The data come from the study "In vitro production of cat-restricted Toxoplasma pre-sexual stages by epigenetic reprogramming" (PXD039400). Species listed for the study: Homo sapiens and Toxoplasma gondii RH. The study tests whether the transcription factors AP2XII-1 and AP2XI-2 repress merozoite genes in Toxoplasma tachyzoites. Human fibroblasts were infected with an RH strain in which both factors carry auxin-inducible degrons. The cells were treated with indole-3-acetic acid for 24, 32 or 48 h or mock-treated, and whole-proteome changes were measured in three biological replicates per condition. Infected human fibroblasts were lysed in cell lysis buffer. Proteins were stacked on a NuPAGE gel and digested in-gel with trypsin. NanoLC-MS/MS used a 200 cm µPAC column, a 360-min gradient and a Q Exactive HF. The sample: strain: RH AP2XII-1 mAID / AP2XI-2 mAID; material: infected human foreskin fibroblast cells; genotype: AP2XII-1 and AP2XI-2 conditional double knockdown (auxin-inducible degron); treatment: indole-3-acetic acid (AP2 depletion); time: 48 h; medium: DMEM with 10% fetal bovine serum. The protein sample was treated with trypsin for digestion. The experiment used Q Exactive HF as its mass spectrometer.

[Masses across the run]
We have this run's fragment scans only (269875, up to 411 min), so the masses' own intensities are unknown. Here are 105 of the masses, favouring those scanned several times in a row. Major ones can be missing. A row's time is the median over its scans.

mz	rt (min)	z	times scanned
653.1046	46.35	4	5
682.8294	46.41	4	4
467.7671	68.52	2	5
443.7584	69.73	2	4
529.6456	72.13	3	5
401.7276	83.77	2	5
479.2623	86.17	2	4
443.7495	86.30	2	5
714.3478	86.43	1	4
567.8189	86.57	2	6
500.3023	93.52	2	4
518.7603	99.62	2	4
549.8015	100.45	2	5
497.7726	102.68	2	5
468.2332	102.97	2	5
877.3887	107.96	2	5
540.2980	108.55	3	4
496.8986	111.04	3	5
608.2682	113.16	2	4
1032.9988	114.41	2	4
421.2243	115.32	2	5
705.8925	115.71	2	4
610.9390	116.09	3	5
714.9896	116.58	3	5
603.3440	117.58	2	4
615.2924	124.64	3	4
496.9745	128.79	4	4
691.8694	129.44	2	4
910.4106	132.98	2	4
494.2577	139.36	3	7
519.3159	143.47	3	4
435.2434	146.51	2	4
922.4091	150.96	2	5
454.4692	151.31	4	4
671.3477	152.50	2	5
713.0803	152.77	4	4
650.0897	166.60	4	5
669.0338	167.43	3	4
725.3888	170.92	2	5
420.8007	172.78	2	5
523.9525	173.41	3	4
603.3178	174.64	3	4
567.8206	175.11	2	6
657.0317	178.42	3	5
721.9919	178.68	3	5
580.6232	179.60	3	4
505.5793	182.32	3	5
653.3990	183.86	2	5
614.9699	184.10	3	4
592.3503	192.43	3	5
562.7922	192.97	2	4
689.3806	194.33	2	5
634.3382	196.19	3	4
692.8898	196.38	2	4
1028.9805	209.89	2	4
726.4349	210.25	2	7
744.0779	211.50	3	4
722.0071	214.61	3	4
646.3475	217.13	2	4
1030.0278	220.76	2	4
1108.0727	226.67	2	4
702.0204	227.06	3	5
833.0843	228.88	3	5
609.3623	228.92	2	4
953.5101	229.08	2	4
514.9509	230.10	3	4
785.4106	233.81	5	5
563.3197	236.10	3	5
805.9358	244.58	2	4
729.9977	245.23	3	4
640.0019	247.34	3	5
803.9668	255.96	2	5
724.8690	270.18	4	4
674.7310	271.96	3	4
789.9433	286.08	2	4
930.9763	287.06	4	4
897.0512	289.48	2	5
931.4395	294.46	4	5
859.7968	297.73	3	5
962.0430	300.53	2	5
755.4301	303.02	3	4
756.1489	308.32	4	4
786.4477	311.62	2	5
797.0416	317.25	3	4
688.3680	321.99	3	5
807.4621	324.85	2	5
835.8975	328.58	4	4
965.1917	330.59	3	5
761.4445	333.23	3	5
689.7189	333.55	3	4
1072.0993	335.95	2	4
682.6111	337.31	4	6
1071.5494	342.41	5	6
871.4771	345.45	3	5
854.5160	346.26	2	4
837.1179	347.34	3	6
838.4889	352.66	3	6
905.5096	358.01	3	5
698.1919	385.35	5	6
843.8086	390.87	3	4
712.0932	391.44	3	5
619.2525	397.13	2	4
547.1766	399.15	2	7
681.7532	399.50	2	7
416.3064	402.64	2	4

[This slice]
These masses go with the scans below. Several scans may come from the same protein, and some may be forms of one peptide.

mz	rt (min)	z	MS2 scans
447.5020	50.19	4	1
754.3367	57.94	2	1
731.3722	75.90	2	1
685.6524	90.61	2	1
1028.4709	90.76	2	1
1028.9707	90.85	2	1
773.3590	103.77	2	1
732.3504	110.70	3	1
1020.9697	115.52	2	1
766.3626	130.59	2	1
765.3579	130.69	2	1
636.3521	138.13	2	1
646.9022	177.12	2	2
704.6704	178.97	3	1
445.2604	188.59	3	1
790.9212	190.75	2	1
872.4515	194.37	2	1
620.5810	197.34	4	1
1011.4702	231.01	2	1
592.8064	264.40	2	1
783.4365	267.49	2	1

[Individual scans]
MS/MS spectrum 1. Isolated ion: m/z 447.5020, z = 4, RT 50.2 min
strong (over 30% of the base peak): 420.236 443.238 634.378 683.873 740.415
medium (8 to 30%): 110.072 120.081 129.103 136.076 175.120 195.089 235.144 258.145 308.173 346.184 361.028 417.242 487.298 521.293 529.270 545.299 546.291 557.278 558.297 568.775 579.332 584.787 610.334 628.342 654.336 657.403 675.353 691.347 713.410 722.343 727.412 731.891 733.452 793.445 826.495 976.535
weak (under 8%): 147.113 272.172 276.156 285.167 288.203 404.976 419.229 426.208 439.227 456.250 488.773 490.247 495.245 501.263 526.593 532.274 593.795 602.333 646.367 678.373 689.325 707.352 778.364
Peptide: IGHIFSRPPKPNPGNR
Probability correct: 99%
Fragment matches:
110.072 → imm. H
120.081 → imm. F
175.120 → y1
195.089 → GH internal
308.173 → b3
346.184 → y3
404.976 → y14^4+
419.229 → y15^4+
426.208 → y4-NH3
443.238 → y4
456.250 → y12^3+
488.773 → y9^2+
557.278 → y5
610.334 → y11^2+
654.336 → y6
675.353 → y12-NH3^2+
683.873 → y12^2+
740.415 → y13^2+
793.445 → b7-H2O
976.535 → y9

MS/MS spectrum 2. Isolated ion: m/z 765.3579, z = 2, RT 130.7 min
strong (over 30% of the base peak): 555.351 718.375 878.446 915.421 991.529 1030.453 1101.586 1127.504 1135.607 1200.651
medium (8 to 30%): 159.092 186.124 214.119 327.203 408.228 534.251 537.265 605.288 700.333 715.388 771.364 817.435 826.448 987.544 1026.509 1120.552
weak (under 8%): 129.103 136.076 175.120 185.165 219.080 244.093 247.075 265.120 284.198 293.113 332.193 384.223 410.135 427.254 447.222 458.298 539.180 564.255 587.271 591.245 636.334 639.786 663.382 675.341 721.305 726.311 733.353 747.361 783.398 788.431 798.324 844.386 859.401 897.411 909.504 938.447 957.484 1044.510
Peptide: DMYEIYC[Carbamidomethyl]PPTLK
Probability correct: 99%
Fragment matches:
129.103 → y1-H2O
136.076 → imm. Y
219.080 → a2
247.075 → b2
410.135 → b3
458.298 → y4
539.180 → b4
555.351 → y5
715.388 → y6
878.446 → y7
991.529 → y8
Probably co-isolated: NVIVNGLVLASDGQK/2 at m/z 763.93, with b2 214.119, b3 327.203, y3 332.193, y4 447.222, y5 534.251, y6 605.288, y7 718.375, y10 987.544, y11 1101.586

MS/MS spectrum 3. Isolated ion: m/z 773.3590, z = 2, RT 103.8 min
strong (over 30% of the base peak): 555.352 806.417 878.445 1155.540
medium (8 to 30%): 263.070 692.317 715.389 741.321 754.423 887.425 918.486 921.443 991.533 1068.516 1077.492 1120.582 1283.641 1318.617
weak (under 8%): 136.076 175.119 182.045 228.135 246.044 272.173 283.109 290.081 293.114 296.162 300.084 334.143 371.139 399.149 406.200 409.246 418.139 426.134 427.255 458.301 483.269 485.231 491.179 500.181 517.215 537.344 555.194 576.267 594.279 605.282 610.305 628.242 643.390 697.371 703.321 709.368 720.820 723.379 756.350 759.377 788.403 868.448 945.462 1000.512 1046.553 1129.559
Against scan 2, this peptide measures about 16.00 Da heavier. Shared peaks include that scan's y4, y5, y6, y7 and y8. Shifted by that mass: that scan's b2 to 263.070, b3 to 426.134.
Peptide: DM[Oxidation]YEIYC[Carbamidomethyl]PPTLK
Probability correct: 90%
Fragment matches:
136.076 → imm. Y
263.070 → b2
296.162 → PPT internal
406.200 → YEI internal
409.246 → PPTL internal
426.134 → b3
458.301 → y4
491.179 → b4-CH4SO
537.344 → y5-H2O
555.352 → y5
697.371 → y6-H2O
715.389 → y6
878.445 → y7
991.533 → y8
1120.582 → y9
1283.641 → y10
Probably co-isolated: GAVYSFDPVGSYQR/2 at m/z 773.37, with y1 175.119, b3 228.135, y6 709.368, y7 806.417, y8 921.443, y9 1068.516, y11 1318.617

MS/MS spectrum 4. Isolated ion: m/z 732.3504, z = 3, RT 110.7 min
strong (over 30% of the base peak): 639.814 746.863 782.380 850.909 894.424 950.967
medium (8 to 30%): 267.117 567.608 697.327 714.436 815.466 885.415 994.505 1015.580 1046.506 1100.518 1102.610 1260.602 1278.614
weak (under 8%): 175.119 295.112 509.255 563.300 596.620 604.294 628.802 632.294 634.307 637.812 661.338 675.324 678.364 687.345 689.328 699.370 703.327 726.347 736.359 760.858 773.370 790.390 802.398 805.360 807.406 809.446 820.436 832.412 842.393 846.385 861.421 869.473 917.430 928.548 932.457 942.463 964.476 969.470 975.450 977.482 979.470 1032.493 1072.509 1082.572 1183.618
Peptide: MYLSHAVDGSANAAEEAFRR
Probability correct: 99%
Fragment matches:
175.119 → y1
267.117 → a2
295.112 → b2
596.620 → y17^3+
604.294 → a5
632.294 → b5
639.814 → y12^2+
661.338 → y5-NH3
678.364 → y5
697.327 → y13^2+
703.327 → b6
726.347 → parent-H2O^3+
746.863 → y14^2+
773.370 → y15-H2O^2+
782.380 → y15^2+
790.390 → y6-NH3
802.398 → b7
807.406 → y6
842.393 → y16-NH3^2+
850.909 → y16^2+
861.421 → y7-NH3
885.415 → y17-H2O^2+
894.424 → y17^2+
917.430 → b8
932.457 → y8-NH3
942.463 → y18-NH3^2+
950.967 → y18^2+
1032.493 → y19^2+
1046.506 → y9-NH3
1260.602 → y12-H2O
1278.614 → y12

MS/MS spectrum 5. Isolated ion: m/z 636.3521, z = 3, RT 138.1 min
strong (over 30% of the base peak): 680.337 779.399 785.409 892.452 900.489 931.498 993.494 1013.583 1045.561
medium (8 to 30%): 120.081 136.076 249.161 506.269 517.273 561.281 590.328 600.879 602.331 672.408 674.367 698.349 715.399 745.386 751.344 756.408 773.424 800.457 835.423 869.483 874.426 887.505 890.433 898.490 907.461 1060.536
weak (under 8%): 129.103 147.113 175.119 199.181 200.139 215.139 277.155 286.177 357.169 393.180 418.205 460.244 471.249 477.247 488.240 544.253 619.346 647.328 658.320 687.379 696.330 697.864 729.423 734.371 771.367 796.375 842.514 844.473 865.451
Peptide: IPLHEPVTLQVYVENR
Probability correct: 99%
Fragment matches:
136.076 → imm. Y
175.119 → y1
418.205 → y3
477.247 → PLHE internal
517.273 → y4
590.328 → b5
602.331 → y10-NH3^2+
680.337 → y5
687.379 → b6
779.399 → y6
869.483 → b8-H2O
887.505 → b8
890.433 → y7-NH3
907.461 → y7
Probably co-isolated: YITGTDILDMK/2 at m/z 635.33, with y1 147.113, b2 277.155, y3 393.180, y5 619.346, y6 734.371, y7 835.423, y9 993.494

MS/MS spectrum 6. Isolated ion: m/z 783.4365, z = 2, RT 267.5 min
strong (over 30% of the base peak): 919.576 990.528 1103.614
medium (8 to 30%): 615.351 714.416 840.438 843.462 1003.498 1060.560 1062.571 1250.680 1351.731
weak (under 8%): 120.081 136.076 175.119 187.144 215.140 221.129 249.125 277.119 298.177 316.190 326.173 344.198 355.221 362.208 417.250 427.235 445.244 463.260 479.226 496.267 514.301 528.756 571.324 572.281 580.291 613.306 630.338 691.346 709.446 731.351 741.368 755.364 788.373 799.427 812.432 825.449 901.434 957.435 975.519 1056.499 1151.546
Peptide: TLTFLFEVTPIER
Probability correct: 99%
Fragment matches:
120.081 → imm. F
175.119 → y1
187.144 → a2
215.140 → b2
221.129 → TF-CO internal
249.125 → TF internal
277.119 → FE internal
298.177 → b3-H2O
316.190 → b3
344.198 → LTF-H2O internal
362.208 → LTF internal
417.250 → y3
445.244 → b4-H2O
463.260 → b4
514.301 → y4
615.351 → y5
714.416 → y6
825.449 → y7-H2O
843.462 → y7
990.528 → y8
1103.614 → y9
1250.680 → y10
1351.731 → y11
Probably co-isolated: HAFSLGQVYPEVVPLPPVLQR/3 at m/z 782.77, with b7 741.368, b8 840.438, y8 919.576, b9 1003.498

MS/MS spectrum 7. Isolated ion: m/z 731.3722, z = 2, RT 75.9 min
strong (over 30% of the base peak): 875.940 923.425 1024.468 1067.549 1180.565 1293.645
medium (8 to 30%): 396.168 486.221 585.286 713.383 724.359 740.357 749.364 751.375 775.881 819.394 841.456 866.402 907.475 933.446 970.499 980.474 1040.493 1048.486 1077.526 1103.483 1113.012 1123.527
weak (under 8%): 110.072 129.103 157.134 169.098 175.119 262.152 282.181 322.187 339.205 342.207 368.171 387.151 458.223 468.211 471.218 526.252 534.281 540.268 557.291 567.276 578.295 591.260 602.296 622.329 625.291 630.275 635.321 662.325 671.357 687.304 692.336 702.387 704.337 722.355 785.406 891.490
Peptide: PALGVTGDEAATGFR
Probability correct: 99%
Fragment matches:
169.098 → b2
175.119 → y1
282.181 → b3
322.187 → y2
339.205 → b4
387.151 → DEAA internal
622.329 → y6
722.355 → parent-H2O^2+
751.375 → y7
866.402 → y8
923.425 → y9
1024.468 → y10
1123.527 → y11
1180.565 → y12
1293.645 → y13

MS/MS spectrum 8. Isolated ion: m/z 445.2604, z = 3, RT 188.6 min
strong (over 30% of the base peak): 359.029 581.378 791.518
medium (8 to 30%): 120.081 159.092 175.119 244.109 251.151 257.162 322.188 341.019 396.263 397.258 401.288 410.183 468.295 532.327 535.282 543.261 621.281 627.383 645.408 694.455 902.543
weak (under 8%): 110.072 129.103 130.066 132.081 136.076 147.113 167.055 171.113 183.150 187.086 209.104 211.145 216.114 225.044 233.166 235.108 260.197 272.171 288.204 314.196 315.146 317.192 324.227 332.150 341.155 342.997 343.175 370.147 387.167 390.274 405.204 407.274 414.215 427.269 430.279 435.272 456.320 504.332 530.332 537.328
Peptide: VGWAEPLLAHLK
Probability correct: 99%
Fragment matches:
110.072 → imm. H
129.103 → a2
147.113 → y1
159.092 → imm. W
183.150 → PL-CO internal
209.104 → AH internal
211.145 → PL internal
216.114 → GW-CO internal
244.109 → GW internal
251.151 → HL internal
260.197 → y2
315.146 → GWA internal
322.188 → LAH internal
324.227 → PLL internal
343.175 → b3
387.167 → WAE internal
396.263 → y7^2+
397.258 → y3
414.215 → b4
435.272 → LLAH internal
468.295 → y4
532.327 → PLLAH internal
543.261 → b5
581.378 → y5
645.408 → PLLAHL internal
694.455 → y6
791.518 → y7
902.543 → y8-H2O

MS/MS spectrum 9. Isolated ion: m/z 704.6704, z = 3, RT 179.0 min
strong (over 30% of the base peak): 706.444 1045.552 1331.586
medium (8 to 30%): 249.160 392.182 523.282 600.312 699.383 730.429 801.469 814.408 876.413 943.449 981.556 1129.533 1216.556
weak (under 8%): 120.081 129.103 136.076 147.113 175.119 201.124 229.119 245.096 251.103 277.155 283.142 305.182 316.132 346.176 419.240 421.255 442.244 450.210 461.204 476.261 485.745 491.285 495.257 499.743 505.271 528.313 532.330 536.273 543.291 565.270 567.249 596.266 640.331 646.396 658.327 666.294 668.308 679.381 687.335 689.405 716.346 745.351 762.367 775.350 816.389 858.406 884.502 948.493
Peptide: IYDIYLDSWEDVGTHGTK
Probability correct: 99%
Fragment matches:
129.103 → y1-H2O
136.076 → imm. Y
147.113 → y1
249.160 → a2
277.155 → b2
305.182 → y3
392.182 → b3
442.244 → y4
505.271 → b4
543.291 → y5
565.270 → y10^2+
600.312 → y6
666.294 → y12^2+
699.383 → y7
814.408 → y8
943.449 → y9
1129.533 → y10
1216.556 → y11
1331.586 → y12

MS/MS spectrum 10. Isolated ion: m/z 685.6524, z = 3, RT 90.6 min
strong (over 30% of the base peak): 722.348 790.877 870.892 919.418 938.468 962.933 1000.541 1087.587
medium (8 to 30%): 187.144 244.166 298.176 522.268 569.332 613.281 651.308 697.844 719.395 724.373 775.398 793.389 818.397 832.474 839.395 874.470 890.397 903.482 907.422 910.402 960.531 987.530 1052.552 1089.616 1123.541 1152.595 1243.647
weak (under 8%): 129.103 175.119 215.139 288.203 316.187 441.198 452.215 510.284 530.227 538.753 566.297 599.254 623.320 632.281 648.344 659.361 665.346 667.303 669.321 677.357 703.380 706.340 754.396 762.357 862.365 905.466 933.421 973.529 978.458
Peptide: M[Oxidation]YLSHAVDGSANAAEEAFR
Probability correct: 90%
Fragment matches:
175.119 → y1
522.268 → y4
530.227 → b10-H2O^2+
651.308 → y5
667.303 → b13^2+
722.348 → y6
793.389 → y7
818.397 → b7
890.397 → y8-NH3
907.422 → y8
933.421 → b8
978.458 → y9

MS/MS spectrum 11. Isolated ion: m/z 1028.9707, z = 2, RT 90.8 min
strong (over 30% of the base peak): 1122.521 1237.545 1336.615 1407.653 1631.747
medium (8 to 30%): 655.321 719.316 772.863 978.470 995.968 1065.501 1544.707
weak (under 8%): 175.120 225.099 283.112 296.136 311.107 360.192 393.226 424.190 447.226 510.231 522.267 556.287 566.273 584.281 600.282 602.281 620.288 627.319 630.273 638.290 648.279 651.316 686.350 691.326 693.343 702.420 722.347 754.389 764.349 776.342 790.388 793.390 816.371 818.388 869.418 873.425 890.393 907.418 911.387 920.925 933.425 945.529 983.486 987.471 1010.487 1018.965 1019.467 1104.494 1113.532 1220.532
Peptide: M[Oxidation]YLSHAVDGSANAAEEAFR picked at isotope +2
Probability correct: 99%
Fragment matches:
175.120 → y1
225.099 → SH internal
283.112 → a2
296.136 → SHA internal
311.107 → b2
360.192 → b3-CH4SO
393.226 → y3
424.190 → b3
447.226 → b4-CH4SO
522.267 → y4
584.281 → b5-CH4SO
620.288 → a5
630.273 → b5-H2O
648.279 → b5
651.316 → y5
655.321 → b6-CH4SO
691.326 → a6
719.316 → b6
722.347 → y6
754.389 → b7-CH4SO
764.349 → y15-NH3^2+
772.863 → y15^2+
790.388 → a7
793.390 → y7
816.371 → y16^2+
818.388 → b7
869.418 → b8-CH4SO
890.393 → y8-NH3
907.418 → y8
933.425 → b8
978.470 → y9
995.968 → parent-CH4SO^2+
1018.965 → parent-H2O^2+
1019.467 → parent-NH3^2+
1065.501 → y10
1104.494 → y11-H2O
1122.521 → y11
1220.532 → y12-NH3
1237.545 → y12
1336.615 → y13
1407.653 → y14
1544.707 → y15
1631.747 → y16

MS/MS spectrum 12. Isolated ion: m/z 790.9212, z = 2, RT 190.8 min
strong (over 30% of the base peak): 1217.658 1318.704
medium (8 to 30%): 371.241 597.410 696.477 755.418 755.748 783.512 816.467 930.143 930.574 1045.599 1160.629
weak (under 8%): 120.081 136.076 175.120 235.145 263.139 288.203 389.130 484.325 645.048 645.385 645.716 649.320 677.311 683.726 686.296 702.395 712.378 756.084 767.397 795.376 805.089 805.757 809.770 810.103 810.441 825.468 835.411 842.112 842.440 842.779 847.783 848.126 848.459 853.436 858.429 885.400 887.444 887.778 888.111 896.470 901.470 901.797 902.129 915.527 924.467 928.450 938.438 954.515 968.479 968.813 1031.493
Peptide: YVTGDDFSVIIPVR
Probability correct: 99%
Fragment matches:
120.081 → imm. F
136.076 → imm. Y
175.120 → y1
235.145 → a2
263.139 → b2
371.241 → y3
389.130 → TGDD internal
484.325 → y4
597.410 → y5
696.477 → y6
783.512 → y7
930.574 → y8
1045.599 → y9
1160.629 → y10
1217.658 → y11
1318.704 → y12

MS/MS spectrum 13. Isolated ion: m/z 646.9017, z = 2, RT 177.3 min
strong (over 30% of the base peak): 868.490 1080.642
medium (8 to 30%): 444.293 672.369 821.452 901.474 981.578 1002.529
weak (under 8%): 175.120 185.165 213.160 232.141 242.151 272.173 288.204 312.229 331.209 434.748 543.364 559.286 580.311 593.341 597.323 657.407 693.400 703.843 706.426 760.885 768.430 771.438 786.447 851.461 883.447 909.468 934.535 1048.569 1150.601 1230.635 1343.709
Peptide: IVVLPVLTGEPR
Probability correct: 99%
Fragment matches:
175.120 → y1
185.165 → a2
213.160 → b2
272.173 → y2
312.229 → b3
434.748 → y8^2+
559.286 → y5
597.323 → PVLTGE internal
672.369 → y6
771.438 → y7
851.461 → y8-NH3
868.490 → y8
981.578 → y9
1080.642 → y10
Probably co-isolated: LQLTHLDITDENVLVGR/3 at m/z 646.02, with y2 232.141, b2 242.151, y3 331.209, y4 444.293, y5 543.364, b5 593.341, y6 657.407, b6 706.426, y7 786.447, b7 821.452, y8 901.474, b8 934.535, y9 1002.529, y11 1230.635

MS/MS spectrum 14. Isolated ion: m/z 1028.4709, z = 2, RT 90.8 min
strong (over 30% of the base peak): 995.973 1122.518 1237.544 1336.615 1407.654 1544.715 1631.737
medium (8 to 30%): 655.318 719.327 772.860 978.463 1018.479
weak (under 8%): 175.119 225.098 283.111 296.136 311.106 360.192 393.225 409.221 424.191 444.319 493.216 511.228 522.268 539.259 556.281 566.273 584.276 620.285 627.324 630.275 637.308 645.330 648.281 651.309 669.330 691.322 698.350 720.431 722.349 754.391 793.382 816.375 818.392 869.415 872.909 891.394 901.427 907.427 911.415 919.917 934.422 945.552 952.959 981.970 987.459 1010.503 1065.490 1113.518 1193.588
Peptide: M[Oxidation]YLSHAVDGSANAAEEAFR picked at isotope +1
Probability correct: 99%
Fragment matches:
175.119 → y1
225.098 → SH internal
283.111 → a2
296.136 → SHA internal
311.106 → b2
360.192 → b3-CH4SO
393.225 → y3
409.221 → LSHA internal
424.191 → b3
493.216 → b4-H2O
511.228 → b4
522.268 → y4
620.285 → a5
630.275 → b5-H2O
648.281 → b5
651.309 → y5
655.318 → b6-CH4SO
691.322 → a6
719.327 → b6
722.349 → y6
754.391 → b7-CH4SO
772.860 → y15^2+
793.382 → y7
816.375 → y16^2+
818.392 → b7
869.415 → b8-CH4SO
872.909 → y17^2+
907.427 → y8
978.463 → y9
995.973 → parent-CH4SO^2+
1065.490 → y10
1122.518 → y11
1237.544 → y12
1336.615 → y13
1407.654 → y14
1544.715 → y15
1631.737 → y16

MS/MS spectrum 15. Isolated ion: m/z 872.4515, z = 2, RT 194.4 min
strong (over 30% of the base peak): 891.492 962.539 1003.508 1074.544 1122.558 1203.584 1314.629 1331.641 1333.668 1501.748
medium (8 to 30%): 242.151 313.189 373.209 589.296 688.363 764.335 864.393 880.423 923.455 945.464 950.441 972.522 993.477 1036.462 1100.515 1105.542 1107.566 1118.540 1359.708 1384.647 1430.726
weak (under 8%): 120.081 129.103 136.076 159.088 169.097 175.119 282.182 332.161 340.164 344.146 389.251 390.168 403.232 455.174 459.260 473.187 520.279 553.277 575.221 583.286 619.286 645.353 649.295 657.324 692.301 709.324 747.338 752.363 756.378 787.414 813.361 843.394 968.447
Peptide: LQAVQEASEVVGELDR picked at isotope +1
Probability correct: 99%
Fragment matches:
175.119 → y1
242.151 → b2
313.189 → b3
403.232 → y3
589.296 → y5
657.324 → y12-H2O^2+
688.363 → y6
1003.508 → y9
1074.544 → y10
1203.584 → y11
1314.629 → y12-NH3
1331.641 → y12
1430.726 → y13
1501.748 → y14

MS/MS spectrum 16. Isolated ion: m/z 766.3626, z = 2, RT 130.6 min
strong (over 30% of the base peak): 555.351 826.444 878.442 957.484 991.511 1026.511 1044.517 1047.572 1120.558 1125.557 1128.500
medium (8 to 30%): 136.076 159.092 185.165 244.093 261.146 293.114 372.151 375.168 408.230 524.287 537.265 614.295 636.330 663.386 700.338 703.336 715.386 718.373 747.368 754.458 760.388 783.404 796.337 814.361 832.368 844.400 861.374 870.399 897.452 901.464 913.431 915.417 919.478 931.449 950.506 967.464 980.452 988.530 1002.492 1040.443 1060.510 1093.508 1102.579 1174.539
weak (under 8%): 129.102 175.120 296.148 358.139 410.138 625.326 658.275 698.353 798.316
Peptide: DMYEIYC[Carbamidomethyl]PPTLK picked at isotope +2
Probability correct: 85%
Fragment matches:
129.102 → y1-H2O
136.076 → imm. Y
410.138 → b3
555.351 → y5
698.353 → y6-NH3
715.386 → y6
878.442 → y7
991.511 → y8
1102.579 → y9-H2O
1120.558 → y9

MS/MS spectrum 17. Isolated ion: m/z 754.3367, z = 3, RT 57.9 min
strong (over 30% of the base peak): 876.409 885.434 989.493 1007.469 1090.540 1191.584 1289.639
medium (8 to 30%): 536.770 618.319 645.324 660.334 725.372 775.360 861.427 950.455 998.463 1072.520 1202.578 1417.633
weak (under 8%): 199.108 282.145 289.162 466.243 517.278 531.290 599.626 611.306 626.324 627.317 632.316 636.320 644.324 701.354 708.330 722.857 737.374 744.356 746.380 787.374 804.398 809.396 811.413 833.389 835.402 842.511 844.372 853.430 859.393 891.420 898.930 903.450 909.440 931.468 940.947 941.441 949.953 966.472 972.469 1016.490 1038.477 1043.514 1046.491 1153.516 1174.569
Peptide: SC[Carbamidomethyl]DEPVRPETNDGWTVENR
Probability correct: 99%
Fragment matches:
289.162 → y2
517.278 → y4
618.319 → y5
787.374 → y13^2+
804.398 → y6
844.372 → b7
861.427 → y7
885.434 → y15^2+
940.947 → y16-H2O^2+
941.441 → y16-NH3^2+
949.953 → y16^2+
998.463 → y17-H2O^2+
1007.469 → y17^2+
1153.516 → b10-H2O
1417.633 → y12
Probably co-isolated: TDPTTLTDEEINR/2 at m/z 752.86, with y4 531.290, y5 660.334, y6 775.360, y7 876.409, y8 989.493, y9 1090.540, y10 1191.584

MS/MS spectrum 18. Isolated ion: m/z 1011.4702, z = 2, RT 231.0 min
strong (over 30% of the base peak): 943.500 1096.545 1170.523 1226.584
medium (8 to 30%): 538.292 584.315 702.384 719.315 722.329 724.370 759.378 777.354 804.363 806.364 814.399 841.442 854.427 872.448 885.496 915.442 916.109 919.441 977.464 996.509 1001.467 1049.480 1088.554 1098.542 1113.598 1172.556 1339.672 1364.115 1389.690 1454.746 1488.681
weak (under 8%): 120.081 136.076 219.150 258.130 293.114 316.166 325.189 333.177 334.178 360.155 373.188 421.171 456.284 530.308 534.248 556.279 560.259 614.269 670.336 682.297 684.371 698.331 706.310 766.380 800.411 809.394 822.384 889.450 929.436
Peptide: YEQLTC[Carbamidomethyl]MPFQWYVEK
Probability correct: 90%
Fragment matches:
120.081 → imm. F
136.076 → imm. Y
293.114 → b2
373.188 → PFQ internal
421.171 → b3
534.248 → b4
538.292 → y4
722.329 → PFQWY internal
724.370 → y5
1096.545 → y8
1488.681 → y11

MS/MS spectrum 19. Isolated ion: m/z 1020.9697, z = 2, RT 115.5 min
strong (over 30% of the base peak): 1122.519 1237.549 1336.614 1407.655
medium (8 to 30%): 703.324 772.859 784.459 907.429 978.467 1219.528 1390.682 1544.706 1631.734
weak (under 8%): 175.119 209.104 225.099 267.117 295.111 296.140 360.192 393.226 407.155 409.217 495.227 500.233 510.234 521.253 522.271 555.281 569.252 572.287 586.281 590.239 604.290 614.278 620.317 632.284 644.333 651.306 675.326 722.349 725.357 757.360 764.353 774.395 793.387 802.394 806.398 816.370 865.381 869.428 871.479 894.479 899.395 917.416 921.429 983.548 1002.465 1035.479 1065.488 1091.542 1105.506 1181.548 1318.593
Peptide: MYLSHAVDGSANAAEEAFR picked at isotope +2
Probability correct: 99%
Fragment matches:
175.119 → y1
209.104 → HA internal
225.099 → SH internal
267.117 → a2
295.111 → b2
393.226 → y3
409.217 → LSHA internal
495.227 → b4
522.271 → y4
604.290 → a5
614.278 → b5-H2O
632.284 → b5
651.306 → y5
675.326 → a6
703.324 → b6
722.349 → y6
764.353 → y15-NH3^2+
772.859 → y15^2+
774.395 → a7
793.387 → y7
802.394 → b7
816.370 → y16^2+
907.429 → y8
917.416 → b8
978.467 → y9
1065.488 → y10
1105.506 → y11-NH3
1122.519 → y11
1219.528 → y12-H2O
1237.549 → y12
1318.593 → y13-H2O
1336.614 → y13
1407.655 → y14
1544.706 → y15
1631.734 → y16

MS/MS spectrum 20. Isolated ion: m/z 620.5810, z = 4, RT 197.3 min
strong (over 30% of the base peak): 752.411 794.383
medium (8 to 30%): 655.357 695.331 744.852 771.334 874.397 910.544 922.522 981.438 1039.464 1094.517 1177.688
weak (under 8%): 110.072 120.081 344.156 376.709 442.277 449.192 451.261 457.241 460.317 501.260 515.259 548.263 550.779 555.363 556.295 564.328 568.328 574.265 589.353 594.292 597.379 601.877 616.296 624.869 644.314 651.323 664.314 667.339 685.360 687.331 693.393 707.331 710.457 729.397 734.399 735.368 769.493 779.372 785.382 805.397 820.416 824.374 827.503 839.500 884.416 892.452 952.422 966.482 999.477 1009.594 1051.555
Peptide: DSPQTHSLDLHAPAVAELHSLLK
Probability correct: 90%
Fragment matches:
110.072 → imm. H
460.317 → y4
589.353 → y11^2+
597.379 → y5
616.296 → b11^2+
624.869 → y12^2+
693.393 → y13^2+
710.457 → y6
785.382 → b15^2+
839.500 → y7
910.544 → y8
981.438 → b9
1009.594 → y9
1094.517 → b10
1177.688 → y11

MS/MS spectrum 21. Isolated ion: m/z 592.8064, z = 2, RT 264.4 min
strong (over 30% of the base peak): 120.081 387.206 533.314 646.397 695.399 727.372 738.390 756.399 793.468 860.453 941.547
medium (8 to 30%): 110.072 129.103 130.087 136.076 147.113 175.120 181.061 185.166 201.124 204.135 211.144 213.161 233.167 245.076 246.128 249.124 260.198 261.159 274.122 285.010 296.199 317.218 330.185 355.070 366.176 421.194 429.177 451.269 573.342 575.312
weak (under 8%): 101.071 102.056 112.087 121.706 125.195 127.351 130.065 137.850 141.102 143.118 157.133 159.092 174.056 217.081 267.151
Peptide: EDFFLC[Carbamidomethyl]LLK
Probability correct: 90%
Fragment matches:
102.056 → a1
120.081 → imm. F
129.103 → y1-H2O
130.087 → y1-NH3
147.113 → y1
217.081 → a2
245.076 → b2
260.198 → y2
387.206 → LC[Carbamidomethyl]L internal
421.194 → FLC[Carbamidomethyl] internal
533.314 → y4
646.397 → y5
793.468 → y6

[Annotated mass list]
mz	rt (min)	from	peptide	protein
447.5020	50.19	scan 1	IGHIFSRPPKPNPGNR	Putative polypeptide n-acetylgalactosaminyltransferase 12 (B6KBA7)
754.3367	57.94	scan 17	SC[Carbamidomethyl]DEPVRPETNDGWTVENR	Putative polypeptide n-acetylgalactosaminyltransferase 12 (B6KBA7)
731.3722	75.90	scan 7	PALGVTGDEAATGFR	Transport protein Trs120 (B9Q560)
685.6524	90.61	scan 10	M[Oxidation]YLSHAVDGSANAAEEAFR	TB2/DP1, HVA22 domain-containing protein (A0A125YSH9)
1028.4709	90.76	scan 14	M[Oxidation]YLSHAVDGSANAAEEAFR picked at isotope +1	TB2/DP1, HVA22 domain-containing protein (A0A125YSH9)
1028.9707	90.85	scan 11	M[Oxidation]YLSHAVDGSANAAEEAFR picked at isotope +2	TB2/DP1, HVA22 domain-containing protein (A0A125YSH9)
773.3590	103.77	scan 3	DM[Oxidation]YEIYC[Carbamidomethyl]PPTLK	TB2/DP1, HVA22 domain-containing protein (A0A125YSH9)
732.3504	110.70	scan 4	MYLSHAVDGSANAAEEAFRR	TB2/DP1, HVA22 domain-containing protein (A0A125YSH9)
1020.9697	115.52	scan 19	MYLSHAVDGSANAAEEAFR picked at isotope +2	TB2/DP1, HVA22 domain-containing protein (A0A125YSH9)
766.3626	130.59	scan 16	DMYEIYC[Carbamidomethyl]PPTLK picked at isotope +2	TB2/DP1, HVA22 domain-containing protein (A0A125YSH9)
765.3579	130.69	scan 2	DMYEIYC[Carbamidomethyl]PPTLK	TB2/DP1, HVA22 domain-containing protein (A0A125YSH9)
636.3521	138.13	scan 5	IPLHEPVTLQVYVENR	Transport protein Trs120 (B9Q560)
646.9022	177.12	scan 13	IVVLPVLTGEPR	Putative polypeptide n-acetylgalactosaminyltransferase 12 (B6KBA7)
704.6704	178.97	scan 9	IYDIYLDSWEDVGTHGTK	Putative polypeptide n-acetylgalactosaminyltransferase 12 (B6KBA7)
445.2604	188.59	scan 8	VGWAEPLLAHLK	Putative polypeptide n-acetylgalactosaminyltransferase 12 (B6KBA7)
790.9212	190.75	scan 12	YVTGDDFSVIIPVR	Putative polypeptide n-acetylgalactosaminyltransferase 12 (B6KBA7)
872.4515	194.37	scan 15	LQAVQEASEVVGELDR picked at isotope +1	Transport protein Trs120 (B9Q560)
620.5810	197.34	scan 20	DSPQTHSLDLHAPAVAELHSLLK	Putative polypeptide n-acetylgalactosaminyltransferase 12 (B6KBA7)
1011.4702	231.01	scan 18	YEQLTC[Carbamidomethyl]MPFQWYVEK	Putative polypeptide n-acetylgalactosaminyltransferase 12 (B6KBA7)
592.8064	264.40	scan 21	EDFFLC[Carbamidomethyl]LLK	Transport protein Trs120 (B9Q560)
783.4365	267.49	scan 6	TLTFLFEVTPIER	Putative polypeptide n-acetylgalactosaminyltransferase 12 (B6KBA7)

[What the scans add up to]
- Scans 1, 6, 8, 9, 12, 13, 17, 18 and 20: 9 peptides of Putative polypeptide n-acetylgalactosaminyltransferase 12 (BN1205_075690, B6KBA7, Toxoplasma gondii). These scans cover residues 74-96, 136-161, 170-182, 251-262, 273-290, 363-378, 425-439 and 615-633 of its 692 residues.
- Scans 2, 3, 4, 10, 11, 14, 16 and 19: 3 peptides of TB2/DP1, HVA22 domain-containing protein (BN1205_009445, A0A125YSH9, Toxoplasma gondii). These scans cover residues 121-152 of its 168 residues.
- Scans 5, 7, 15 and 21: 4 peptides of Transport protein Trs120 (BN1205_015330, B9Q560, Toxoplasma gondii). These scans cover residues 301-309, 788-802, 2477-2492 and 2717-2732 of its 2958 residues.